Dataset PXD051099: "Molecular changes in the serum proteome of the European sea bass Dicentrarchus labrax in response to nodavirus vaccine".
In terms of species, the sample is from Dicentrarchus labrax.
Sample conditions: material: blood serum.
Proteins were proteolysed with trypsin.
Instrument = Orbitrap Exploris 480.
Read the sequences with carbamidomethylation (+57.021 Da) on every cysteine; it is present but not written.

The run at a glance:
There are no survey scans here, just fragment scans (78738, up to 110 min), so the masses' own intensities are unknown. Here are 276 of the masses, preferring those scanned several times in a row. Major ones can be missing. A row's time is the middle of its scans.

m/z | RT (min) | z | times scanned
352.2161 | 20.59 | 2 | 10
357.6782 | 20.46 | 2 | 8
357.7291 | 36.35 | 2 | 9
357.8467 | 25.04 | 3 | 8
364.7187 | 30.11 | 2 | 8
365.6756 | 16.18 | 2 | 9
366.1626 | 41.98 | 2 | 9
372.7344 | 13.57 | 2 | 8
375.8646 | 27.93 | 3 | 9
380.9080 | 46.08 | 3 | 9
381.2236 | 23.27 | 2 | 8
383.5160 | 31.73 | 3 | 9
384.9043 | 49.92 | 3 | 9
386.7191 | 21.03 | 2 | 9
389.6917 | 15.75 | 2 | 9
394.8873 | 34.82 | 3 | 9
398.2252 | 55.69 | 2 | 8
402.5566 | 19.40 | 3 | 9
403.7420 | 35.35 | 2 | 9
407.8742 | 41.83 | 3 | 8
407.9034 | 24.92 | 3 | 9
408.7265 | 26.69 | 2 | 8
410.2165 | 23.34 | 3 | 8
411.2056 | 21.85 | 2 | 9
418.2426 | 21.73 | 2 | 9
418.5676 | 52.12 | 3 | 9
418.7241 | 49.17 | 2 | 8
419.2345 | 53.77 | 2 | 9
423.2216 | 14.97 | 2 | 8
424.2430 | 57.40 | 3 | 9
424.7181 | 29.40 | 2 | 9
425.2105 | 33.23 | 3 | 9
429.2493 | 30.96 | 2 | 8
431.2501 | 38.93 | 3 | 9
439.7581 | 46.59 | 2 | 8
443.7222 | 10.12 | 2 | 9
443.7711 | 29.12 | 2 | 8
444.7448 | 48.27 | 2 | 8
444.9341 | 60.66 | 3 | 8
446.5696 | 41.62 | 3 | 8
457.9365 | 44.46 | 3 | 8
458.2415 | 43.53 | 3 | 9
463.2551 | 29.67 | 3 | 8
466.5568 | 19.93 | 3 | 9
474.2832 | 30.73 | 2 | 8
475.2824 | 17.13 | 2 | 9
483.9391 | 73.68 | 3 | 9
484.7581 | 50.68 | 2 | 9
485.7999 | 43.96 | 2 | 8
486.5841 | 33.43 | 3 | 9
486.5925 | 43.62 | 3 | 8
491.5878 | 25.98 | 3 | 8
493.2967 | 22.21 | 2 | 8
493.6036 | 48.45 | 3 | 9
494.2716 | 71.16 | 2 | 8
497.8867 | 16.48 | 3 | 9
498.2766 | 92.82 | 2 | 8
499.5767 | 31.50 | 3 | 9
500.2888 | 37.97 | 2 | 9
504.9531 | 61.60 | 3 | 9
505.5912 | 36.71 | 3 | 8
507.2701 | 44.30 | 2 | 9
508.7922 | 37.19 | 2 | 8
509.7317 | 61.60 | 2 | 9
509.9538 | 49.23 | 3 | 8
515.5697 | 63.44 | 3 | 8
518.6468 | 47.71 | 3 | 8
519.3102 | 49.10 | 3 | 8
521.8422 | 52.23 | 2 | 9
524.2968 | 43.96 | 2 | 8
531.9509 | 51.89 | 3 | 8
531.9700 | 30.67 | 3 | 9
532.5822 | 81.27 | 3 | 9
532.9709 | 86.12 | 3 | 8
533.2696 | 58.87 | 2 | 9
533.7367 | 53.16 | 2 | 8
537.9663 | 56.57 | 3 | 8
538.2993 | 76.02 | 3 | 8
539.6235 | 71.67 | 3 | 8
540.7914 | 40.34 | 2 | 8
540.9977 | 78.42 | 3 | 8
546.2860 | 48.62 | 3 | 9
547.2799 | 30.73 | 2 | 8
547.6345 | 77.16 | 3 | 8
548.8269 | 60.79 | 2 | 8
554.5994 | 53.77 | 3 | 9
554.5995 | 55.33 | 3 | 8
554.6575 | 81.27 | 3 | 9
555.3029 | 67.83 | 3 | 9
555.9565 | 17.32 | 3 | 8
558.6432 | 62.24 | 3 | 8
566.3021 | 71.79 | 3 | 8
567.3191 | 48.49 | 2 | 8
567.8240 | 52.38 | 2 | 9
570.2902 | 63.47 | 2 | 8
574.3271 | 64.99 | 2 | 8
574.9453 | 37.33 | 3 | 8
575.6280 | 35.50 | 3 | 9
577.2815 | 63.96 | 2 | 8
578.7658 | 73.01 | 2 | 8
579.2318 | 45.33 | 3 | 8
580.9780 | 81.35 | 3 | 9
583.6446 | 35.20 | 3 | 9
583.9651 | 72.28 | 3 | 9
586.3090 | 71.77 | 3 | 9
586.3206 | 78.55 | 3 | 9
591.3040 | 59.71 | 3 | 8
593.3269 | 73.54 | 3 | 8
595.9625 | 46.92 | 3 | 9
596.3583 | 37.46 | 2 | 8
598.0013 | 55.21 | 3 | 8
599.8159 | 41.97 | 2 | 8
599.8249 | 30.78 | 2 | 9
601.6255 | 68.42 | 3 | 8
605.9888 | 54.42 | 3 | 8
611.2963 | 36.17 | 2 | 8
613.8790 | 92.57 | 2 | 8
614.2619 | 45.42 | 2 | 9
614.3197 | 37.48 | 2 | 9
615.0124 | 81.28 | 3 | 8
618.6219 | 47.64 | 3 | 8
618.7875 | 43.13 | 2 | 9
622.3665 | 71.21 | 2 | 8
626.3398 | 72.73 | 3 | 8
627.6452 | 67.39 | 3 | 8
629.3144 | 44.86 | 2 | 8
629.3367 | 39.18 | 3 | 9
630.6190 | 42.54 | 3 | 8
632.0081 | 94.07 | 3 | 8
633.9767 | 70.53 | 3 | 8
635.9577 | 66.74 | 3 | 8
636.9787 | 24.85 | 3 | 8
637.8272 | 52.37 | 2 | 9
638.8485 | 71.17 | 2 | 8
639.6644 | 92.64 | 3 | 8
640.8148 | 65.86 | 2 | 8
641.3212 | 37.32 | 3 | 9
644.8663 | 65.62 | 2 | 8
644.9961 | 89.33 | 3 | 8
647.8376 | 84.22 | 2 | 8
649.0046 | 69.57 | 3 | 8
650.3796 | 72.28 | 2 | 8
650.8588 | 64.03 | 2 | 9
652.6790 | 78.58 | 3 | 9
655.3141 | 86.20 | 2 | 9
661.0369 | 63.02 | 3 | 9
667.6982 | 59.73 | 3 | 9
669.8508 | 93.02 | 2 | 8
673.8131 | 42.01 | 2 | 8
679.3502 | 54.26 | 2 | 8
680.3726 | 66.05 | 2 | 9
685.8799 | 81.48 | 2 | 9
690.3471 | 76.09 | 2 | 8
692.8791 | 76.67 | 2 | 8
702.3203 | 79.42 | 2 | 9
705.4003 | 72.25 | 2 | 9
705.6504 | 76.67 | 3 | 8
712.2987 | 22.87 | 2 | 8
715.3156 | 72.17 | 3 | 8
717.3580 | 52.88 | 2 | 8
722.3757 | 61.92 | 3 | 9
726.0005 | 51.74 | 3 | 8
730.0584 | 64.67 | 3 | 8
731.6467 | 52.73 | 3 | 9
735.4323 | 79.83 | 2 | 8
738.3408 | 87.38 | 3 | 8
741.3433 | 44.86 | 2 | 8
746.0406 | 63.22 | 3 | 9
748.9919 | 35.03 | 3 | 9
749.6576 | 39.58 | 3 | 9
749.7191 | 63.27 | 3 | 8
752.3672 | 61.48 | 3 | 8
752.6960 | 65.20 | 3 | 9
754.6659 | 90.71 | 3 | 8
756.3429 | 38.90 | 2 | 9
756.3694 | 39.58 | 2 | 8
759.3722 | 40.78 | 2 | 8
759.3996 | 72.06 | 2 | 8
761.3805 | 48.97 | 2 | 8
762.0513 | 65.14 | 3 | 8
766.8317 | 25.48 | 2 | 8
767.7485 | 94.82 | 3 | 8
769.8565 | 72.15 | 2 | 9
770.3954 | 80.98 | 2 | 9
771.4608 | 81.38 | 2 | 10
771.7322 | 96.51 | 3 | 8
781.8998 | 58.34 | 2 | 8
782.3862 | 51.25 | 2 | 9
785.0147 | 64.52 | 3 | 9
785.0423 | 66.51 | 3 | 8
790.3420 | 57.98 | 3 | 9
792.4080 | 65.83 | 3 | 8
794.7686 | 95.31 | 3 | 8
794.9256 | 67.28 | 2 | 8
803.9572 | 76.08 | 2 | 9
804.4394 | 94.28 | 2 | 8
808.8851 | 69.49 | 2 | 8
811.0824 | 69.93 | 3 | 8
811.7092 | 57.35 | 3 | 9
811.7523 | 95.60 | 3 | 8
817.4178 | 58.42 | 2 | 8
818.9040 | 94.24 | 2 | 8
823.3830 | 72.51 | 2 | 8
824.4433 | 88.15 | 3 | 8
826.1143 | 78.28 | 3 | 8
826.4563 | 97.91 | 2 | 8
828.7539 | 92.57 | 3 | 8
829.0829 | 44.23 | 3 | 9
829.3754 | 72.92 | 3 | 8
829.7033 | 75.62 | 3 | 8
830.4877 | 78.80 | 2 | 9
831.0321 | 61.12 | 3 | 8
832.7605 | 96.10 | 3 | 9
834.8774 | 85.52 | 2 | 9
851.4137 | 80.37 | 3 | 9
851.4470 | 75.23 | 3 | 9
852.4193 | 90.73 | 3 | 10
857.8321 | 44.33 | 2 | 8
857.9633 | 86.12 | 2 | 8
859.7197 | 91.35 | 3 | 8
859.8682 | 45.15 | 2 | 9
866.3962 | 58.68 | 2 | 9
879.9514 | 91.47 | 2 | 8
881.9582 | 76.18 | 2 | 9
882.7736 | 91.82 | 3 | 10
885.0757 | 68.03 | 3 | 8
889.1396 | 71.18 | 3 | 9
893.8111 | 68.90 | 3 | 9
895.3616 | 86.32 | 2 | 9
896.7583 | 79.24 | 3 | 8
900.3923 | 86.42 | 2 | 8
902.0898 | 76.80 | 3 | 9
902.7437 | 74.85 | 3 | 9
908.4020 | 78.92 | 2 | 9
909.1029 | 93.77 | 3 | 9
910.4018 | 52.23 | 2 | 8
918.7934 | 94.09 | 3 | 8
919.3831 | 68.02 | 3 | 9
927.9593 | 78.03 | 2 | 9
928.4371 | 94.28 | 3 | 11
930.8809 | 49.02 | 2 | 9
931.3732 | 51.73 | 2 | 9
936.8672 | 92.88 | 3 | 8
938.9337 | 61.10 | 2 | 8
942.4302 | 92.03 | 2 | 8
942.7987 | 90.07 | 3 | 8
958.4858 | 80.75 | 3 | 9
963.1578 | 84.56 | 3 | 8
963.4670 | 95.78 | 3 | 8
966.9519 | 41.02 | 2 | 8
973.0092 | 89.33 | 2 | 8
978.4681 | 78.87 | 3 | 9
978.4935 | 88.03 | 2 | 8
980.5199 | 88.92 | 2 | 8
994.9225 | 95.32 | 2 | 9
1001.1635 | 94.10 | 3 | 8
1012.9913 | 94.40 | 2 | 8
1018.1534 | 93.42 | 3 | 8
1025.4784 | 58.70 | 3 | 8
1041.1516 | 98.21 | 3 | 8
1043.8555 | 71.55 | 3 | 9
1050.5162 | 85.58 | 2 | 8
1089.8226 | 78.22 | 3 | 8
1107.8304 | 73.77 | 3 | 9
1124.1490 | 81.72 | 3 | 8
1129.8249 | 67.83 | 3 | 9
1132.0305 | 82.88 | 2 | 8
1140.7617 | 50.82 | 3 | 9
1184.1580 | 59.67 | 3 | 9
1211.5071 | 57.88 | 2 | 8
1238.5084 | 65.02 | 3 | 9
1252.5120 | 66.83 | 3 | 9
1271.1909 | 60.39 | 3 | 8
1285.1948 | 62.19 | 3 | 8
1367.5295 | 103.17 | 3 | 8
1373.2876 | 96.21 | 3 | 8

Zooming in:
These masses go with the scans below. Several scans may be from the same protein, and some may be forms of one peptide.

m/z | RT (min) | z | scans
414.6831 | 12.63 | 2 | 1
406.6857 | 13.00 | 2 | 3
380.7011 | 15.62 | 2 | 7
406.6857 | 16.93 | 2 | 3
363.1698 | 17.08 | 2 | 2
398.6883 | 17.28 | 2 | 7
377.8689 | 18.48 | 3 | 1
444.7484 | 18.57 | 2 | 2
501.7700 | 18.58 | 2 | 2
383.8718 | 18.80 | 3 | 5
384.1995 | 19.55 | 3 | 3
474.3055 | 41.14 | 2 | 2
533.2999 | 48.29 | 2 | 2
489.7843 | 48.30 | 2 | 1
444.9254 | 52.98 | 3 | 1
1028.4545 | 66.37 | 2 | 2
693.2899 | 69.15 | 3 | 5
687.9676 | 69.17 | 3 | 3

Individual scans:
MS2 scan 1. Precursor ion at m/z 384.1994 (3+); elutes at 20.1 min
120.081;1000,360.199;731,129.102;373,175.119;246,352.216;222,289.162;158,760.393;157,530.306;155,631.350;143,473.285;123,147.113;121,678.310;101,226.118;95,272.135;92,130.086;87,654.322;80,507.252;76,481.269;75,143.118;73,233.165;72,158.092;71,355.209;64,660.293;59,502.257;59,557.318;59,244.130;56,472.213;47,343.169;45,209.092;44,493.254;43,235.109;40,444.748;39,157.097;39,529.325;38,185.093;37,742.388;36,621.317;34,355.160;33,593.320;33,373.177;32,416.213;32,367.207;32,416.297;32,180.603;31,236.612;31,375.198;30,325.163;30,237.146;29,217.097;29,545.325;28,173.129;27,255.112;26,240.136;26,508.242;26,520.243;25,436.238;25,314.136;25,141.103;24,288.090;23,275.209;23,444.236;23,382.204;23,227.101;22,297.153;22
Putative peptide: FN[+0.9840]KETGLANR
Confidence: very high
Also possible: none
Source protein: Cystatin fetuin-B-type domain-containing protein (A0A8P4G3X5)
Assignments:
m/z 120.081: imm. F
m/z 158.092: y1-NH3
m/z 175.119: y1
m/z 180.603: y3++
m/z 235.109: a2
m/z 237.146: y4++
m/z 244.130: internal N[+0.9840]K
m/z 272.135: y2-NH3
m/z 289.162: y2
m/z 343.169: y3-NH3
m/z 360.199: y3
m/z 416.213: internal KETG
m/z 436.238: y8-NH3++
m/z 444.748: y8++
m/z 473.285: y4
m/z 493.254: y9-H2O++
m/z 502.257: y9++
m/z 520.243: b4
m/z 530.306: y5
m/z 631.350: y6
m/z 660.293: b6-H2O
m/z 678.310: b6
m/z 742.388: y7-H2O
m/z 760.393: y7

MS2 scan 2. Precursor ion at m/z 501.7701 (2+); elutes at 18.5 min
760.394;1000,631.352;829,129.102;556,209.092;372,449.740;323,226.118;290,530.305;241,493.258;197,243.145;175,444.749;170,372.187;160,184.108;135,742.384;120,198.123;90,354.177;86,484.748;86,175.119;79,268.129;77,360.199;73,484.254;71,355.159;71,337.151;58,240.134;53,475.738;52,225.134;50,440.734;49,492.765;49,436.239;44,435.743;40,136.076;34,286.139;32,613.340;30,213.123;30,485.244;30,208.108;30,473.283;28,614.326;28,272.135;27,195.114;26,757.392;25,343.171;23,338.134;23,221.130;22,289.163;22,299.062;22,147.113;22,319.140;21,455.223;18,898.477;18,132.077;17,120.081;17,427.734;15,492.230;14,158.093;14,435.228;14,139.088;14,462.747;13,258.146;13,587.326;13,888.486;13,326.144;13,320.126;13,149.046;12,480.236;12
Relative to scan 1, this peptide measures about 148.05 Da lighter. The peaks in common include that scan's y1, y2, y3, y4, y5, y6, y7 and y8++. Shifted by that mass: that scan's b4 to 372.187 (b3 here).
Putative peptide: NKETGLANR
Confidence: very high
Also possible: none
Source protein: Cystatin fetuin-B-type domain-containing protein (A0A8P4G3X5)
Assignments:
m/z 158.093: y1-NH3
m/z 175.119: y1
m/z 225.134: b2-H2O
m/z 226.118: b2-NH3
m/z 240.134: internal KE-H2O
m/z 243.145: b2
m/z 258.146: internal KE
m/z 272.135: y2-NH3
m/z 289.163: y2
m/z 343.171: y3-NH3
m/z 354.177: b3-H2O
m/z 355.159: b3-NH3
m/z 360.199: y3
m/z 372.187: b3
m/z 435.743: y8-H2O++
m/z 436.239: y8-NH3++
m/z 444.749: y8++
m/z 455.223: b4-H2O
m/z 473.283: y4
m/z 492.765: p-H2O++
m/z 493.258: p-NH3++
m/z 530.305: y5
m/z 613.340: y6-H2O
m/z 614.326: y6-NH3
m/z 631.352: y6
m/z 742.384: y7-H2O
m/z 760.394: y7
m/z 888.486: y8

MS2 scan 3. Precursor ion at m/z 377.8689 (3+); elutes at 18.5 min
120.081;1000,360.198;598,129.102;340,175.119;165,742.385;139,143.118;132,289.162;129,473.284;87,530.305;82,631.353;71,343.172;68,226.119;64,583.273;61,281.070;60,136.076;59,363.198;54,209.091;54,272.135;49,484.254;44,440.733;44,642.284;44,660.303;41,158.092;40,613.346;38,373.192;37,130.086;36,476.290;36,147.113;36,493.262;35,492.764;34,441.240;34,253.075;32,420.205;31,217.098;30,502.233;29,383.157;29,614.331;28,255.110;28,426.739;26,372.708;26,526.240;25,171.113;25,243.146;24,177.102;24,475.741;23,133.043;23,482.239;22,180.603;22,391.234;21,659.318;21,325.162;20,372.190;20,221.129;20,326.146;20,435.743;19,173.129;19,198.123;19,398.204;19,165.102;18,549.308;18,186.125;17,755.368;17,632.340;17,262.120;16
Compared with scan 1, this peptide measures about 18.99 Da lighter. Shared peaks include scan 1's y1, y2, y3, y3++, y4, y5 and y6. Shifted by that mass, divided by the ion's charge: that scan's b6 to 659.318, y9++ to 492.764.
Putative peptide: FNKE[-18.0106]TGLANR
Confidence: moderate
Also possible: FNKET[-18.0106]GLANR - very low
Same sequence; the site is what is uncertain.
Source protein: Cystatin fetuin-B-type domain-containing protein (A0A8P4G3X5)
Assignments under the best match:
m/z 120.081: imm. F
m/z 143.118: internal GL-CO
m/z 158.092: y1-NH3
m/z 171.113: internal GL
m/z 175.119: y1
m/z 180.603: y3++
m/z 243.146: internal NK
m/z 262.120: b2
m/z 272.135: y2-NH3
m/z 289.162: y2
m/z 343.172: y3-NH3
m/z 360.198: y3
m/z 372.190: p-NH3+++
m/z 398.204: internal KE[-18.0106]TG
m/z 426.739: y8-H2O++
m/z 435.743: y8++
m/z 473.284: y4
m/z 484.254: y9-NH3++
m/z 492.764: y9++
m/z 493.262: y9++ isotope
m/z 530.305: y5
m/z 613.346: y6-H2O
m/z 614.331: y6-NH3
m/z 631.353: y6
m/z 642.284: b6-NH3
m/z 659.318: b6
m/z 742.385: y7
m/z 755.368: b7-NH3

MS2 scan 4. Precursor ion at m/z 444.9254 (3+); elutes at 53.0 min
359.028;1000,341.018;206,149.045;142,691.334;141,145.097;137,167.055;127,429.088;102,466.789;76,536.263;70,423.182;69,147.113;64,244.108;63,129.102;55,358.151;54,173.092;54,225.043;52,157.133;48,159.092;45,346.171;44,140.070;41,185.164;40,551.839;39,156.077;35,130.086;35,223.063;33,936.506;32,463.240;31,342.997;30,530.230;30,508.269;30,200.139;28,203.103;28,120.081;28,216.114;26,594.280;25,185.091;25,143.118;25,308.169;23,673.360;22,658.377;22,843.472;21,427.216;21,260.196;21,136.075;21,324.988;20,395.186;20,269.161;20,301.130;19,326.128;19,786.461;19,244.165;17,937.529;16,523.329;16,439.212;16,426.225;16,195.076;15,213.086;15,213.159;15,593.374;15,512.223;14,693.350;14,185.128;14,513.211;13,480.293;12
Putative peptide: ETGLANRFALLK
Confidence: high
Also possible: none
Source protein: Cystatin fetuin-B-type domain-containing protein (A0A8P4G3X5)
Assignments:
m/z 120.081: imm. F
m/z 129.102: y1-H2O
m/z 130.086: y1-NH3
m/z 147.113: y1
m/z 203.103: a2
m/z 213.086: b2-H2O
m/z 260.196: y2
m/z 466.789: y8++
m/z 523.329: y9++
m/z 551.839: y10++

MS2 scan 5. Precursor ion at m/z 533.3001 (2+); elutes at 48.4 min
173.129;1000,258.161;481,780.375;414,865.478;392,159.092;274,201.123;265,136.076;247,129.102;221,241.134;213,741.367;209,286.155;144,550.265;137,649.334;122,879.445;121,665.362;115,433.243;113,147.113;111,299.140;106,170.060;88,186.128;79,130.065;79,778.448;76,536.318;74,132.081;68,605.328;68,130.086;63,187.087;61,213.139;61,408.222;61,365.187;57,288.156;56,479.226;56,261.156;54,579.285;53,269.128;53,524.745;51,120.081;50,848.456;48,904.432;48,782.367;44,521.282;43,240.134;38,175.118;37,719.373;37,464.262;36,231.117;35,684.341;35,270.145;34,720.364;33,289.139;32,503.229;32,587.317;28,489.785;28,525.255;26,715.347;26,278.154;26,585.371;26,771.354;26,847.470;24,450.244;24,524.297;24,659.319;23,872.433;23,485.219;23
Putative peptide: SLSLEKFNK
Confidence: very high
Also possible: none
Source protein: Cystatin fetuin-B-type domain-containing protein (A0A8P4G3X5)
Assignments:
m/z 120.081: imm. F
m/z 129.102: y1-H2O
m/z 130.086: y1-NH3
m/z 147.113: y1
m/z 173.129: a2
m/z 201.123: b2
m/z 261.156: y2
m/z 270.145: b3-H2O
m/z 288.156: b3
m/z 408.222: y3
m/z 433.243: y7++
m/z 489.785: y8++
m/z 524.297: p-H2O++
m/z 536.318: y4
m/z 665.362: y5
m/z 778.448: y6
m/z 847.470: y7-H2O
m/z 848.456: y7-NH3
m/z 865.478: y7

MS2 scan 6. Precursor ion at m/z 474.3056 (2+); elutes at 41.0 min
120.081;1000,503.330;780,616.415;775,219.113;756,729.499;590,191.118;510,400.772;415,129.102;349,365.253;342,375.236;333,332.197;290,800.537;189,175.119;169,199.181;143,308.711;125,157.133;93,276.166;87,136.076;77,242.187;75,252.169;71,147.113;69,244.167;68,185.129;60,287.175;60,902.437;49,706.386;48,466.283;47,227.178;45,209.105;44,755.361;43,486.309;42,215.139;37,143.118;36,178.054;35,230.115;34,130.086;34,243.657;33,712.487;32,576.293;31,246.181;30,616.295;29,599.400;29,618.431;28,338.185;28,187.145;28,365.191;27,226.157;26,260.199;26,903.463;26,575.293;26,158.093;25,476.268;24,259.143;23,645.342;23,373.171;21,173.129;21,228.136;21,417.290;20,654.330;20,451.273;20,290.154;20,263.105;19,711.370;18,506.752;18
Putative peptide: FALLKVTR
Confidence: very high
Also possible: none
Source protein: Cystatin fetuin-B-type domain-containing protein (A0A8P4G3X5)
Assignments:
m/z 120.081: imm. F
m/z 157.133: internal AL-CO
m/z 158.093: y1-NH3
m/z 175.119: y1
m/z 185.129: internal AL
m/z 191.118: a2
m/z 199.181: internal LL-CO
m/z 219.113: b2
m/z 227.178: internal LL
m/z 242.187: internal LK
m/z 243.657: y4-NH3++
m/z 252.169: y4++
m/z 259.143: y2-NH3
m/z 276.166: y2
m/z 308.711: y5++
m/z 332.197: b3
m/z 365.253: y6++
m/z 375.236: y3
m/z 400.772: y7++
m/z 486.309: y4-NH3
m/z 503.330: y4
m/z 616.415: y5
m/z 729.499: y6
m/z 800.537: y7

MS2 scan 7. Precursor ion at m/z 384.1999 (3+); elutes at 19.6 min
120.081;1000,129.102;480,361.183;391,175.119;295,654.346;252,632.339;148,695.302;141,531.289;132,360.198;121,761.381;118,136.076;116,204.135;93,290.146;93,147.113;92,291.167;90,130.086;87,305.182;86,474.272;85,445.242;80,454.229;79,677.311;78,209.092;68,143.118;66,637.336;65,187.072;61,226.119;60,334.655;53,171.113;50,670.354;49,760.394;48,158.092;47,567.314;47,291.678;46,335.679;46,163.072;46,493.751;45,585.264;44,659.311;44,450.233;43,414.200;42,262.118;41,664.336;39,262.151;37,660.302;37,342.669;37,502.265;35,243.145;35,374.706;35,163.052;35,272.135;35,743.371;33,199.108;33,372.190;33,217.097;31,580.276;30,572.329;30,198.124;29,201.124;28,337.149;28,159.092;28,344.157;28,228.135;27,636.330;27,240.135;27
Putative peptide: FNKETGLAN[+0.9840]R
Confidence: very high
Also possible: none
Source protein: Cystatin fetuin-B-type domain-containing protein (A0A8P4G3X5)
Assignments:
m/z 120.081: imm. F
m/z 143.118: internal GL-CO
m/z 158.092: y1-NH3
m/z 171.113: internal GL
m/z 175.119: y1
m/z 187.072: internal AN[+0.9840]
m/z 243.145: internal NK
m/z 262.118: b2
m/z 272.135: y2-H2O
m/z 290.146: y2
m/z 344.157: y3-NH3
m/z 361.183: y3
m/z 372.190: y7-H2O++
m/z 445.242: y8++
m/z 474.272: y4
m/z 493.751: y9-NH3++
m/z 502.265: y9++
m/z 531.289: y5
m/z 632.339: y6
m/z 659.311: b6-H2O
m/z 660.302: b6-NH3
m/z 743.371: y7-H2O
m/z 761.381: y7

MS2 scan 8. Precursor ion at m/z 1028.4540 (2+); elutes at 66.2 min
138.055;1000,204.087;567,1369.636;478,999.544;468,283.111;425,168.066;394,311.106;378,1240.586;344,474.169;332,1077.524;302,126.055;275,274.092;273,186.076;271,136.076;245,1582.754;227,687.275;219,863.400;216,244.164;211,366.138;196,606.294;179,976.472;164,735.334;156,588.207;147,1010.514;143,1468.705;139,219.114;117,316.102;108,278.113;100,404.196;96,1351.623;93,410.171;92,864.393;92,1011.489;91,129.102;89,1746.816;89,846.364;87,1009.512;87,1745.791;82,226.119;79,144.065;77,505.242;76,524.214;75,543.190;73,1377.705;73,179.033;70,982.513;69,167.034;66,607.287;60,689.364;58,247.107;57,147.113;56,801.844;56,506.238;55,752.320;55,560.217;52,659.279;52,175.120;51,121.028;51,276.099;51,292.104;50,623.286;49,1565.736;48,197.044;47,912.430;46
Putative peptide: M[+15.9949]YYNVEYTIQETTCPK
Confidence: very high
Also possible: none
Source protein: Cystatin fetuin-B-type domain-containing protein (A0A8P4G3X5)
Assignments:
m/z 129.102: y1-H2O
m/z 136.076: imm. Y
m/z 147.113: y1
m/z 244.164: y2
m/z 247.107: b2-CH4SO
m/z 278.113: internal YN
m/z 283.111: a2
m/z 311.106: b2
m/z 404.196: y3
m/z 410.171: b3-CH4SO
m/z 474.169: b3
m/z 505.242: y4
m/z 524.214: b4-CH4SO
m/z 560.217: a4
m/z 588.207: b4
m/z 606.294: y5
m/z 623.286: b5-CH4SO
m/z 687.275: b5
m/z 735.334: y6
m/z 752.320: b6-CH4SO
m/z 846.364: y7-NH3
m/z 863.400: y7
m/z 864.393: y14-H2O++
m/z 976.472: y8
m/z 1077.524: y9
m/z 1240.586: y10
m/z 1351.623: y11-H2O
m/z 1369.636: y11
m/z 1468.705: y12
m/z 1565.736: y13-NH3
m/z 1582.754: y13
m/z 1745.791: y14

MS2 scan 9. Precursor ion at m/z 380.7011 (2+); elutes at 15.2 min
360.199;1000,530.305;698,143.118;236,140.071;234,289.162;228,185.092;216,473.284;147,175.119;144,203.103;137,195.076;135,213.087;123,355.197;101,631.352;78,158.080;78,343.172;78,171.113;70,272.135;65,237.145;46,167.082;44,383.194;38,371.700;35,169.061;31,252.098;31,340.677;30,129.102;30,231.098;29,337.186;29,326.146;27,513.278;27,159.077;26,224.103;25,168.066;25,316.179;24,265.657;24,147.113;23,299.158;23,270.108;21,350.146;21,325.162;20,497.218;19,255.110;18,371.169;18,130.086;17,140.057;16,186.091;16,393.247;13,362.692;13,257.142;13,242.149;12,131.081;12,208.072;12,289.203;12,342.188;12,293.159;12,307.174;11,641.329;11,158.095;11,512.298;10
Compared with scan 2, the neutral mass is about 242.14 Da lighter. Shared peaks include that scan's y1, y2, y3, y4, y5 and y6.
Putative peptide: ETGLANR
Confidence: very high
Also possible: none
Source protein: Cystatin fetuin-B-type domain-containing protein (A0A8P4G3X5)
Assignments:
m/z 131.081: internal TG-CO
m/z 143.118: internal GL-CO
m/z 158.095: y1-NH3
m/z 159.077: internal TG
m/z 171.113: internal GL
m/z 175.119: y1
m/z 203.103: a2
m/z 213.087: b2-H2O
m/z 231.098: b2
m/z 237.145: y4++
m/z 242.149: internal GLA
m/z 257.142: y5-NH3++
m/z 265.657: y5++
m/z 270.108: b3-H2O
m/z 272.135: y2-NH3
m/z 289.162: y2
m/z 307.174: y6-H2O++
m/z 316.179: y6++
m/z 342.188: y3-H2O
m/z 343.172: y3-NH3
m/z 360.199: y3
m/z 371.700: p-H2O++
m/z 383.194: b4-H2O
m/z 473.284: y4
m/z 513.278: y5-NH3
m/z 530.305: y5
m/z 631.352: y6

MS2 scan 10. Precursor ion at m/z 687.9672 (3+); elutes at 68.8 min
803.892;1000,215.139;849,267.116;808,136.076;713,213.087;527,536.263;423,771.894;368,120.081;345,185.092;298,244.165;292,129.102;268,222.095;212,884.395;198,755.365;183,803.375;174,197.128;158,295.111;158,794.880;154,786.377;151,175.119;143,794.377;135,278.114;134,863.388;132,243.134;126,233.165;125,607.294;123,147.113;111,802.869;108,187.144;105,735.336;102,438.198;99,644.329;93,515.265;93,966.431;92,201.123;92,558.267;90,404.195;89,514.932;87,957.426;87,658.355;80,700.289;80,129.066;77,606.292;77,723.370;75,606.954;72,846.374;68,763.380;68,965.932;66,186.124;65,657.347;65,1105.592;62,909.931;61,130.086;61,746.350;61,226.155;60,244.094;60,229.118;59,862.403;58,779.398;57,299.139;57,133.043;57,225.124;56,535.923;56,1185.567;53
Compared with scan 8, this peptide measures about 5.99 Da heavier. Recurring here: that scan's y1, y2, y3, y5, y6 and y7.
Putative peptide: MYYNVEYTIQETTCPK with a sodium ion in place of a proton (+21.982 Da) (unlocalised)
Confidence: high
Also possible: none
Source protein: Cystatin fetuin-B-type domain-containing protein (A0A8P4G3X5)
Assignments:
m/z 129.102: y1-H2O
m/z 130.086: y1-NH3
m/z 133.043: imm. C(cam)
m/z 136.076: imm. Y
m/z 147.113: y1
m/z 226.155: y2-H2O
m/z 244.165: y2
m/z 267.116: a2
m/z 295.111: b2
m/z 404.195: y3
m/z 606.292: y5
m/z 735.336: y6
m/z 802.869: y13++
m/z 803.375: y13++ isotope
m/z 846.374: y7-NH3
m/z 863.388: y7
m/z 884.395: y14++
m/z 957.426: y15-NH3++
m/z 965.932: y15++
m/z 966.431: y15++ isotope

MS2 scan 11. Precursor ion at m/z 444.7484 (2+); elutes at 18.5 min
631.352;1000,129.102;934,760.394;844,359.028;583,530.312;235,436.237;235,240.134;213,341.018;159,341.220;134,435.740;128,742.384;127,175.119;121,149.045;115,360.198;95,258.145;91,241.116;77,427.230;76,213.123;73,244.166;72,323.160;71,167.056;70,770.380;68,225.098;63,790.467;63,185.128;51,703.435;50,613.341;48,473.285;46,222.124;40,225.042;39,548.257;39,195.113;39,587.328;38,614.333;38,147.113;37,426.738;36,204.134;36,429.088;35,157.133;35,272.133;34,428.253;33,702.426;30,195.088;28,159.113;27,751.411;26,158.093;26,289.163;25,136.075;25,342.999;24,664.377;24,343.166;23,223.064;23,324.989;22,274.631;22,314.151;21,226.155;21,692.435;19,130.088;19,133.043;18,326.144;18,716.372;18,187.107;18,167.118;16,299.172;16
Compared with scan 2, the neutral mass is about 114.04 Da lighter. Shared peaks include that scan's y1, y2, y3, y4, y6 and y7. Moved by the same mass: scan 2's b3 to 258.145 (b2 here).
Putative peptide: KETGLANR
Confidence: very high
Also possible: none
Source protein: Cystatin fetuin-B-type domain-containing protein (A0A8P4G3X5)
Assignments:
m/z 157.133: internal LA-CO
m/z 158.093: y1-NH3
m/z 175.119: y1
m/z 185.128: internal LA
m/z 240.134: b2-H2O
m/z 241.116: b2-NH3
m/z 258.145: b2
m/z 272.133: y2-NH3
m/z 289.163: y2
m/z 299.172: internal LAN
m/z 360.198: y3
m/z 435.740: p-H2O++
m/z 436.237: p-NH3++
m/z 473.285: y4
m/z 613.341: y6-H2O
m/z 631.352: y6
m/z 742.384: y7-H2O
m/z 760.394: y7

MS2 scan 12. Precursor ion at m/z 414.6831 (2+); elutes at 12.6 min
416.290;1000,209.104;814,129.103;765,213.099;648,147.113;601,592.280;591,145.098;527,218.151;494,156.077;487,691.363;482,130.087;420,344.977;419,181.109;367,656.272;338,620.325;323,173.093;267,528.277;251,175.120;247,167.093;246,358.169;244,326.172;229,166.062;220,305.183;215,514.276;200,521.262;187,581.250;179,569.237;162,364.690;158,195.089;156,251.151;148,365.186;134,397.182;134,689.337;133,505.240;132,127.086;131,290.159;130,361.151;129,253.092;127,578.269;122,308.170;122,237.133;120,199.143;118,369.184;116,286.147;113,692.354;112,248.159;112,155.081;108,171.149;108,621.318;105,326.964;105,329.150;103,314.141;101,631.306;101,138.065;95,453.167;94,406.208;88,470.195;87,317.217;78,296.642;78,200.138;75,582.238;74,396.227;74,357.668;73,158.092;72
Putative peptide: ATSGM[+15.9949]AM[+15.9949]K
Confidence: very high
Also possible: none
Source protein: Cystatin fetuin-B-type domain-containing protein (A0A8P4G3X5)
Assignments:
m/z 129.103: y1-H2O
m/z 130.087: y1-NH3
m/z 145.098: a2
m/z 147.113: y1
m/z 155.081: b2-H2O
m/z 173.093: b2
m/z 365.186: y3
m/z 569.237: y5
m/z 592.280: y6-CH4SO
m/z 656.272: y6
Looks chimeric with: HAVSEGTK, 2+, precursor 414.71. Ions: b2 209.104, y2 248.159, y3 305.183, b3 308.170, y5 521.262, y6 620.325, y7 691.363

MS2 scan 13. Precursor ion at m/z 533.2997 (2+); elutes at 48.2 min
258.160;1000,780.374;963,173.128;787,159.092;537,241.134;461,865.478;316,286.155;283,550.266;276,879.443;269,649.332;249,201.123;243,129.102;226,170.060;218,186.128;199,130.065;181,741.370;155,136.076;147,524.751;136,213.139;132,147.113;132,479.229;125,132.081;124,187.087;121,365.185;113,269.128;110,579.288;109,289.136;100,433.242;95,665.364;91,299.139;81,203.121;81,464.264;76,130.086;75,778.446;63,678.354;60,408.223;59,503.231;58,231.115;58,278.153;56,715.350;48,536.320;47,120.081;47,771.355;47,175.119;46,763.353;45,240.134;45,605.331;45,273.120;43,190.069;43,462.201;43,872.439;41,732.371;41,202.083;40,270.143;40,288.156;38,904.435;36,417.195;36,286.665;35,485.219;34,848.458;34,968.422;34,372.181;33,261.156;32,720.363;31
Same precursor as scan 5 and at about the same time. Recurring here: scan 5's y1, y2, y3, y4, y5, y6, y7 and y7++.
Putative peptide: SLSLEKFNK
Confidence: very high
Also possible: none
Source protein: Cystatin fetuin-B-type domain-containing protein (A0A8P4G3X5)
Assignments:
m/z 120.081: imm. F
m/z 129.102: y1-H2O
m/z 130.086: y1-NH3
m/z 147.113: y1
m/z 173.128: a2
m/z 201.123: b2
m/z 261.156: y2
m/z 270.143: b3-H2O
m/z 288.156: b3
m/z 408.223: y3
m/z 433.242: y7++
m/z 536.320: y4
m/z 665.364: y5
m/z 778.446: y6
m/z 848.458: y7-NH3
m/z 865.478: y7

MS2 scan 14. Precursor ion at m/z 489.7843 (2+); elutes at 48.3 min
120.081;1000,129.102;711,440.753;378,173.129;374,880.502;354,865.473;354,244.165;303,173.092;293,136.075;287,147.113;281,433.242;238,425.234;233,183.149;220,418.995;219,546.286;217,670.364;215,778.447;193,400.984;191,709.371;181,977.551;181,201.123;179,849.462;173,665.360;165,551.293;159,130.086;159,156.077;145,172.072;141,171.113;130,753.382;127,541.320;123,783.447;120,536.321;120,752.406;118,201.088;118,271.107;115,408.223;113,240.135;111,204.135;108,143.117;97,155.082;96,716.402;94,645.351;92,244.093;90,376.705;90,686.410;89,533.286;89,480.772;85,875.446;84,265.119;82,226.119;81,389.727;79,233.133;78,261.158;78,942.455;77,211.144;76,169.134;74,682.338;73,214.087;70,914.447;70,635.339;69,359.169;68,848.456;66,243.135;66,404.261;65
Relative to scan 13, the neutral mass is about 87.03 Da lighter. Shared peaks include that scan's y1, y2, y3, y4, y5, y6, y7 and y7++. Shifted by that mass: that scan's b3 to 201.123 (b2 here).
Putative peptide: LSLEKFNK
Confidence: very high
Also possible: none
Source protein: Cystatin fetuin-B-type domain-containing protein (A0A8P4G3X5)
Assignments:
m/z 120.081: imm. F
m/z 129.102: y1-H2O
m/z 130.086: y1-NH3
m/z 147.113: y1
m/z 173.129: a2
m/z 201.123: b2
m/z 261.158: y2
m/z 389.727: y6++
m/z 408.223: y3
m/z 433.242: y7++
m/z 536.321: y4
m/z 665.360: y5
m/z 778.447: y6
m/z 848.456: y7-NH3
m/z 865.473: y7

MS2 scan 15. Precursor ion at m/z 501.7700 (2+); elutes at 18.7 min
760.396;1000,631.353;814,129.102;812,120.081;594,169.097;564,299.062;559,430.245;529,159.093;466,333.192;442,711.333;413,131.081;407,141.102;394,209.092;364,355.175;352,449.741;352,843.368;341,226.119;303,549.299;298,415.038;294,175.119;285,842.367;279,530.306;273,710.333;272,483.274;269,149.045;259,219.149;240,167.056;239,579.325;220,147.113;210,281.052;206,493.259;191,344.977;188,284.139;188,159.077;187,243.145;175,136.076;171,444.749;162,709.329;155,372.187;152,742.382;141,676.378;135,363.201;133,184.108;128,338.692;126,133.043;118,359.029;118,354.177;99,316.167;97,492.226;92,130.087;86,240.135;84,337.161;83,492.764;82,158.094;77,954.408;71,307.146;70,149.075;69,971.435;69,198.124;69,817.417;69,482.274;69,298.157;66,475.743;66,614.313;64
The same precursor as scan 2 and at about the same time. The peaks in common include scan 2's b2, b3, y1, y5, y6, y7 and y8++.
Putative peptide: NKETGLANR
Confidence: very high
Also possible: none
Source protein: Cystatin fetuin-B-type domain-containing protein (A0A8P4G3X5)
Assignments:
m/z 158.094: y1-NH3
m/z 175.119: y1
m/z 226.119: b2-NH3
m/z 243.145: b2
m/z 354.177: b3-H2O
m/z 372.187: b3
m/z 444.749: y8++
m/z 492.764: p-H2O++
m/z 493.259: p-NH3++
m/z 530.306: y5
m/z 631.353: y6
m/z 742.382: y7-H2O
m/z 760.396: y7

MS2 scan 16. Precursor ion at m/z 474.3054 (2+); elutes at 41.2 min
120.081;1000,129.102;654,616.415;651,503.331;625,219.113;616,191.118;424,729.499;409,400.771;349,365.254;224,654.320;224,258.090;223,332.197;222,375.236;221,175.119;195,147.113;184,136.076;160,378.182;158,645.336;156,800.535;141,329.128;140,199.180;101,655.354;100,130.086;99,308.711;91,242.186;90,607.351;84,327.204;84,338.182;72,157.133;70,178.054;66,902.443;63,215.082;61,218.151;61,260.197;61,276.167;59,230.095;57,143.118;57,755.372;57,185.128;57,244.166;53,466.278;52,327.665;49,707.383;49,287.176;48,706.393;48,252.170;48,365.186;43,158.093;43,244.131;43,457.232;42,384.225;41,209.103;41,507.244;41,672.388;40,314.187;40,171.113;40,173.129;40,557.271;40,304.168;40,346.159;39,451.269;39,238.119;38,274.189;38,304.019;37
The same precursor as scan 6 and at about the same time. The peaks in common include scan 6's y4, y4++, y5, y5++, y6, y6++, y7 and y7++.
Putative peptide: FALLKVTR
Confidence: very high
Also possible: none
Source protein: Cystatin fetuin-B-type domain-containing protein (A0A8P4G3X5)
Assignments:
m/z 120.081: imm. F
m/z 157.133: internal AL-CO
m/z 158.093: y1-NH3
m/z 175.119: y1
m/z 185.128: internal AL
m/z 191.118: a2
m/z 219.113: b2
m/z 242.186: internal LK
m/z 252.170: y4++
m/z 276.167: y2
m/z 308.711: y5++
m/z 314.187: b3-H2O
m/z 332.197: b3
m/z 365.254: y6++
m/z 375.236: y3
m/z 400.771: y7++
m/z 503.331: y4
m/z 616.415: y5
m/z 729.499: y6
m/z 800.535: y7

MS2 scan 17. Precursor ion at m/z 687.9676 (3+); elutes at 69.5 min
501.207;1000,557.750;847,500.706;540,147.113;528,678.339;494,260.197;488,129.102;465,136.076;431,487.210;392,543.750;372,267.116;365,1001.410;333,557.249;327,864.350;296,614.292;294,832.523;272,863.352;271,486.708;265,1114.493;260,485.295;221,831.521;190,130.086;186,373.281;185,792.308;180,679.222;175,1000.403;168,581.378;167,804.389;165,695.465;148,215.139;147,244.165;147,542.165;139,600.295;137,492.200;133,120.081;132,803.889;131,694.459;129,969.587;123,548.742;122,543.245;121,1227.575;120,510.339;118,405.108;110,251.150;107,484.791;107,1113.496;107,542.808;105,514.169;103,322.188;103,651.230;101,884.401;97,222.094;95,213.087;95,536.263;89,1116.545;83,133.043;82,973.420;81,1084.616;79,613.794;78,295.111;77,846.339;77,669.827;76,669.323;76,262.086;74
Putative peptide: unknown

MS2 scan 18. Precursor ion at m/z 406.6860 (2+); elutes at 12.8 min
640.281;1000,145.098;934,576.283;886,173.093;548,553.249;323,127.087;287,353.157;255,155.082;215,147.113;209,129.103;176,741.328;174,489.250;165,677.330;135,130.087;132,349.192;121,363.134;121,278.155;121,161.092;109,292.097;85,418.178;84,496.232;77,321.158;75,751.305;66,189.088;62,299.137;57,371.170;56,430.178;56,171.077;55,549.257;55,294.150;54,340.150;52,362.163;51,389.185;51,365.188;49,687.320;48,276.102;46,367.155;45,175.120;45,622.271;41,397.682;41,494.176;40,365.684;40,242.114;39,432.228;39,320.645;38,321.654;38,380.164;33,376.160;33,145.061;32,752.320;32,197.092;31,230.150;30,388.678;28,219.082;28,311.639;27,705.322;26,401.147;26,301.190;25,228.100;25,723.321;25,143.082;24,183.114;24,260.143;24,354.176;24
Compared with scan 12, the neutral mass is about 15.99 Da lighter. Shared peaks include scan 12's b2 and y1. Moved by the same mass: that scan's y3 to 349.192, y5 to 553.249, y6 to 640.281.
Putative peptide: ATSGM[+15.9949]AMK
Confidence: high
Also possible: ATSGMAM[+15.9949]K - very low
Same sequence; the site is what is uncertain.
Source protein: Cystatin fetuin-B-type domain-containing protein (A0A8P4G3X5)
Assignments under the best match:
m/z 129.103: y1-H2O
m/z 130.087: y1-NH3
m/z 145.061: internal SG
m/z 145.098: a2
m/z 147.113: y1
m/z 155.082: b2-H2O
m/z 161.092: internal TS-CO
m/z 171.077: internal TS-H2O
m/z 173.093: b2
m/z 189.088: internal TS
m/z 219.082: internal M[+15.9949]A
m/z 242.114: b3-H2O
m/z 260.143: y2-H2O
m/z 276.102: internal GM[+15.9949]A
m/z 278.155: y2
m/z 292.097: internal SGM[+15.9949]
m/z 299.137: b4-H2O
m/z 311.639: y6-H2O++
m/z 320.645: y6++
m/z 349.192: y3
m/z 362.163: y7-H2O++
m/z 363.134: internal SGM[+15.9949]A
m/z 371.170: y7++
m/z 397.682: p-H2O++
m/z 432.228: y4-CH4SO
m/z 489.250: y5-CH4SO
m/z 496.232: y4
m/z 553.249: y5
m/z 576.283: y6-CH4SO
m/z 622.271: y6-H2O
m/z 640.281: y6
m/z 677.330: y7-CH4SO
m/z 723.321: y7-H2O
m/z 741.328: y7

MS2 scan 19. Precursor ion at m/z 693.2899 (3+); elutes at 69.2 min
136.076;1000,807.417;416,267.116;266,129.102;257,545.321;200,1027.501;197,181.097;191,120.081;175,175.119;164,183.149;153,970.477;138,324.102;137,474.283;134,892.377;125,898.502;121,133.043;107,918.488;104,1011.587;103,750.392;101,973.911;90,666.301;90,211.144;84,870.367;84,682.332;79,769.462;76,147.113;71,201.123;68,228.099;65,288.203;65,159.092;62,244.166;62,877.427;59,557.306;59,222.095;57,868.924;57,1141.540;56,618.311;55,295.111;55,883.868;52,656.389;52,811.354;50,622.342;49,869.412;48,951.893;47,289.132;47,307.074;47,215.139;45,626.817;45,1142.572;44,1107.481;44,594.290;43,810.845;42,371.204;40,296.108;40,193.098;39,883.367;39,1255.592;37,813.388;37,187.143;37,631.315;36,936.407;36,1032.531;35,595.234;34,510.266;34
Putative peptide: unidentified

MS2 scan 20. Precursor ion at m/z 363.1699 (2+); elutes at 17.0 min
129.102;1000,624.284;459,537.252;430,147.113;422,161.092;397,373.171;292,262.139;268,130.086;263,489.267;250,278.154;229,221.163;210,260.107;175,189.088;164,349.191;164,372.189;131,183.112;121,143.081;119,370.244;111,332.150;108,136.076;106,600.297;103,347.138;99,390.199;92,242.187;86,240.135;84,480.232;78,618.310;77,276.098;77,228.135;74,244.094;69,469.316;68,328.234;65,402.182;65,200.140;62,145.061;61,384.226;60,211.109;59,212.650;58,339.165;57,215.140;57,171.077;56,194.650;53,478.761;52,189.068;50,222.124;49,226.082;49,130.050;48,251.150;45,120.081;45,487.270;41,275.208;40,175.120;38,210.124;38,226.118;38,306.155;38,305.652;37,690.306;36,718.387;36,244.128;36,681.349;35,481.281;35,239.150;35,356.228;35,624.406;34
Against scan 18, the neutral mass is about 87.03 Da lighter. Shared peaks include scan 18's y1, y2 and y3.
Putative peptide: TSGMAMK
Confidence: very high
Also possible: none
Source protein: Cystatin fetuin-B-type domain-containing protein (A0A8P4G3X5)
Assignments:
m/z 129.102: y1-H2O
m/z 130.086: y1-NH3
m/z 147.113: y1
m/z 161.092: a2
m/z 171.077: b2-H2O
m/z 189.088: b2
m/z 260.107: internal GMA
m/z 278.154: y2
m/z 347.138: internal SGMA
m/z 349.191: y3
m/z 480.232: y4
m/z 537.252: y5
m/z 624.284: y6

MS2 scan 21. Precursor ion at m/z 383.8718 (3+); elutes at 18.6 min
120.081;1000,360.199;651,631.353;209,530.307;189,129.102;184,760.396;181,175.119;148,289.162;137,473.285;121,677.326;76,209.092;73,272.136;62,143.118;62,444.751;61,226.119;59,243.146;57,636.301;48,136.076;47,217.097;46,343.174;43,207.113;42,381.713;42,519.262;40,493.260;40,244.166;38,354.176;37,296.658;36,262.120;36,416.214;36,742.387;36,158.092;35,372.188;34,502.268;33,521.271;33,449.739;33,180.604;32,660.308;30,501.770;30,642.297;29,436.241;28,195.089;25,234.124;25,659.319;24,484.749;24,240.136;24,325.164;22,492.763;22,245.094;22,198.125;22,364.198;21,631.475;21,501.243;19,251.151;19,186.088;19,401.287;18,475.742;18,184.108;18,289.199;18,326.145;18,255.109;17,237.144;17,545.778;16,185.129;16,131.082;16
Against scan 1, the neutral mass is about 0.98 Da lighter. The peaks in common include scan 1's y3, y3++, y4, y4++, y5, y6, y7 and y8++. Shifted by that mass, divided by the ion's charge: scan 1's b4 to 519.262, b6 to 677.326, y9++ to 501.770.
Putative peptide: FNKETGLANR
Confidence: very high
Also possible: none
Source protein: Cystatin fetuin-B-type domain-containing protein (A0A8P4G3X5)
Assignments:
m/z 120.081: imm. F
m/z 158.092: y1-NH3
m/z 175.119: y1
m/z 180.604: y3++
m/z 185.129: internal LA
m/z 186.088: internal AN
m/z 234.124: a2
m/z 237.144: y4++
m/z 243.146: internal NK
m/z 245.094: b2-NH3
m/z 262.120: b2
m/z 272.136: y2-NH3
m/z 289.162: y2
m/z 343.174: y3-NH3
m/z 360.199: y3
m/z 372.188: y7-NH3++
m/z 416.214: internal KETG
m/z 444.751: y8++
m/z 473.285: y4
m/z 492.763: y9-H2O++
m/z 493.260: y9-NH3++
m/z 501.243: b4-H2O
m/z 501.770: y9++
m/z 502.268: y9++ isotope
m/z 519.262: b4
m/z 530.307: y5
m/z 631.353: y6
m/z 659.319: b6-H2O
m/z 677.326: b6
m/z 742.387: y7-H2O
m/z 760.396: y7

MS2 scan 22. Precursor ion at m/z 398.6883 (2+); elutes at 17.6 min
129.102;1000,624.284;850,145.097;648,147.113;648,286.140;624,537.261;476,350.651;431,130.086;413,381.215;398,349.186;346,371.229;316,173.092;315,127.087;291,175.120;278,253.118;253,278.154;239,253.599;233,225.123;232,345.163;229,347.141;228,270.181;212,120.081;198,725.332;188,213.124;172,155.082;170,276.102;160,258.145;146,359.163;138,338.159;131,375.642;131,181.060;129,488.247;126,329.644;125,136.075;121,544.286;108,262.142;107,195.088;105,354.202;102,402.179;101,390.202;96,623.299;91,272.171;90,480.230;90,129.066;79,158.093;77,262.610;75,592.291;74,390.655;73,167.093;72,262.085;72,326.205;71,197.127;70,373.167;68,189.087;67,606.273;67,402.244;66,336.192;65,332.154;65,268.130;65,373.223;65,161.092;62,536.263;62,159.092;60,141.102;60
Relative to scan 18, the neutral mass is about 16.00 Da lighter. Recurring here: that scan's b2, y1, y2 and y3. Moved by the same mass: scan 18's y4 to 480.230, y6 to 624.284, y7 to 725.332.
Putative peptide: ATSGMAMK
Confidence: very high
Also possible: none
Source protein: Cystatin fetuin-B-type domain-containing protein (A0A8P4G3X5)
Assignments:
m/z 129.102: y1-H2O
m/z 130.086: y1-NH3
m/z 145.097: a2
m/z 147.113: y1
m/z 155.082: b2-H2O
m/z 173.092: b2
m/z 276.102: internal SGM
m/z 278.154: y2
m/z 347.141: internal SGMA
m/z 349.186: y3
m/z 480.230: y4
m/z 606.273: y6-H2O
m/z 624.284: y6
m/z 725.332: y7

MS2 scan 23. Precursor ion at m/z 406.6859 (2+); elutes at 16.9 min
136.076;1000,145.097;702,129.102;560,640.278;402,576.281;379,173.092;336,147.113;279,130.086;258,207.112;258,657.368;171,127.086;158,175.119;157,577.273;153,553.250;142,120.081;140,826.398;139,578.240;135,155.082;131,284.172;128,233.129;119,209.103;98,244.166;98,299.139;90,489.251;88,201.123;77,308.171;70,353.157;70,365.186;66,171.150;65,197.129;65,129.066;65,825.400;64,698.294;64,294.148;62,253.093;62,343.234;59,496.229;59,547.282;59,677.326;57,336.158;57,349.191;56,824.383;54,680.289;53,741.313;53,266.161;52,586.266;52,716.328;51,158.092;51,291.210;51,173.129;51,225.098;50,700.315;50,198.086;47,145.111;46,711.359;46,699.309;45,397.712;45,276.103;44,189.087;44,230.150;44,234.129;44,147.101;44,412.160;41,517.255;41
Same precursor as scan 18, but 4 min later. A modification may sit on another residue here, which would move the fragments between the two sites. The peaks in common include that scan's b2, y1, y4, y5 and y6.
Putative peptide: ATSGMAM[+15.9949]K
Confidence: high
Also possible: ATSGM[+15.9949]AMK - very low
Same sequence; the site is what is uncertain.
Source protein: Cystatin fetuin-B-type domain-containing protein (A0A8P4G3X5)
Assignments under the best match:
m/z 129.102: y1-H2O
m/z 130.086: y1-NH3
m/z 145.097: a2
m/z 147.113: y1
m/z 155.082: b2-H2O
m/z 173.092: b2
m/z 230.150: y2-CH4SO
m/z 276.103: internal SGM
m/z 294.148: y2
m/z 299.139: b4-H2O
m/z 365.186: y3
m/z 489.251: y5-CH4SO
m/z 496.229: y4
m/z 553.250: y5
m/z 576.281: y6-CH4SO
m/z 640.278: y6
m/z 677.326: y7-CH4SO

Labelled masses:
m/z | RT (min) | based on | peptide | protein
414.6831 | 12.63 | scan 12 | ATSGM[+15.9949]AM[+15.9949]K | Cystatin fetuin-B-type domain-containing protein (A0A8P4G3X5)
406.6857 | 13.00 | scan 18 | ATSGM[+15.9949]AMK (site uncertain) | Cystatin fetuin-B-type domain-containing protein (A0A8P4G3X5)
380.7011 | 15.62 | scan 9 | ETGLANR | Cystatin fetuin-B-type domain-containing protein (A0A8P4G3X5)
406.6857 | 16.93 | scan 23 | ATSGMAM[+15.9949]K (site uncertain) | Cystatin fetuin-B-type domain-containing protein (A0A8P4G3X5)
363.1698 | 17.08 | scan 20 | TSGMAMK | Cystatin fetuin-B-type domain-containing protein (A0A8P4G3X5)
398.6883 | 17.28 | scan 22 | ATSGMAMK | Cystatin fetuin-B-type domain-containing protein (A0A8P4G3X5)
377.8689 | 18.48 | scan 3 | FNKE[-18.0106]TGLANR (site uncertain) | Cystatin fetuin-B-type domain-containing protein (A0A8P4G3X5)
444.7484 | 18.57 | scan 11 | KETGLANR | Cystatin fetuin-B-type domain-containing protein (A0A8P4G3X5)
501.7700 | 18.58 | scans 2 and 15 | NKETGLANR | Cystatin fetuin-B-type domain-containing protein (A0A8P4G3X5)
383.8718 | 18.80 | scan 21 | FNKETGLANR | Cystatin fetuin-B-type domain-containing protein (A0A8P4G3X5)
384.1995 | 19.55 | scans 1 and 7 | FNKETGLAN[+0.9840]R | Cystatin fetuin-B-type domain-containing protein (A0A8P4G3X5)
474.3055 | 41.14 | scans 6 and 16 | FALLKVTR | Cystatin fetuin-B-type domain-containing protein (A0A8P4G3X5)
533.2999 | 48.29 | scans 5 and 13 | SLSLEKFNK | Cystatin fetuin-B-type domain-containing protein (A0A8P4G3X5)
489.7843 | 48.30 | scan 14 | LSLEKFNK | Cystatin fetuin-B-type domain-containing protein (A0A8P4G3X5)
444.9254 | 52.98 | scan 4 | ETGLANRFALLK | Cystatin fetuin-B-type domain-containing protein (A0A8P4G3X5)
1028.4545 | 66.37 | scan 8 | M[+15.9949]YYNVEYTIQETTCPK | Cystatin fetuin-B-type domain-containing protein (A0A8P4G3X5)
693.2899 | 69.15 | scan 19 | no label | -
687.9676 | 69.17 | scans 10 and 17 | MYYNVEYTIQETTCPK and a sodium ion in place of a proton (+21.982 Da), position not fixed by the fragments | Cystatin fetuin-B-type domain-containing protein (A0A8P4G3X5)

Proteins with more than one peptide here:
- Scans 1, 2, 3, 4, 5, 6, 7, 8, 9, 10, 11, 12, 13, 14, 15, 16, 18, 20, 21, 22 and 23: 11 peptides of Cystatin fetuin-B-type domain-containing protein (A0A8P4G3X5). These scans cover residues 168-215 of its 508 residues.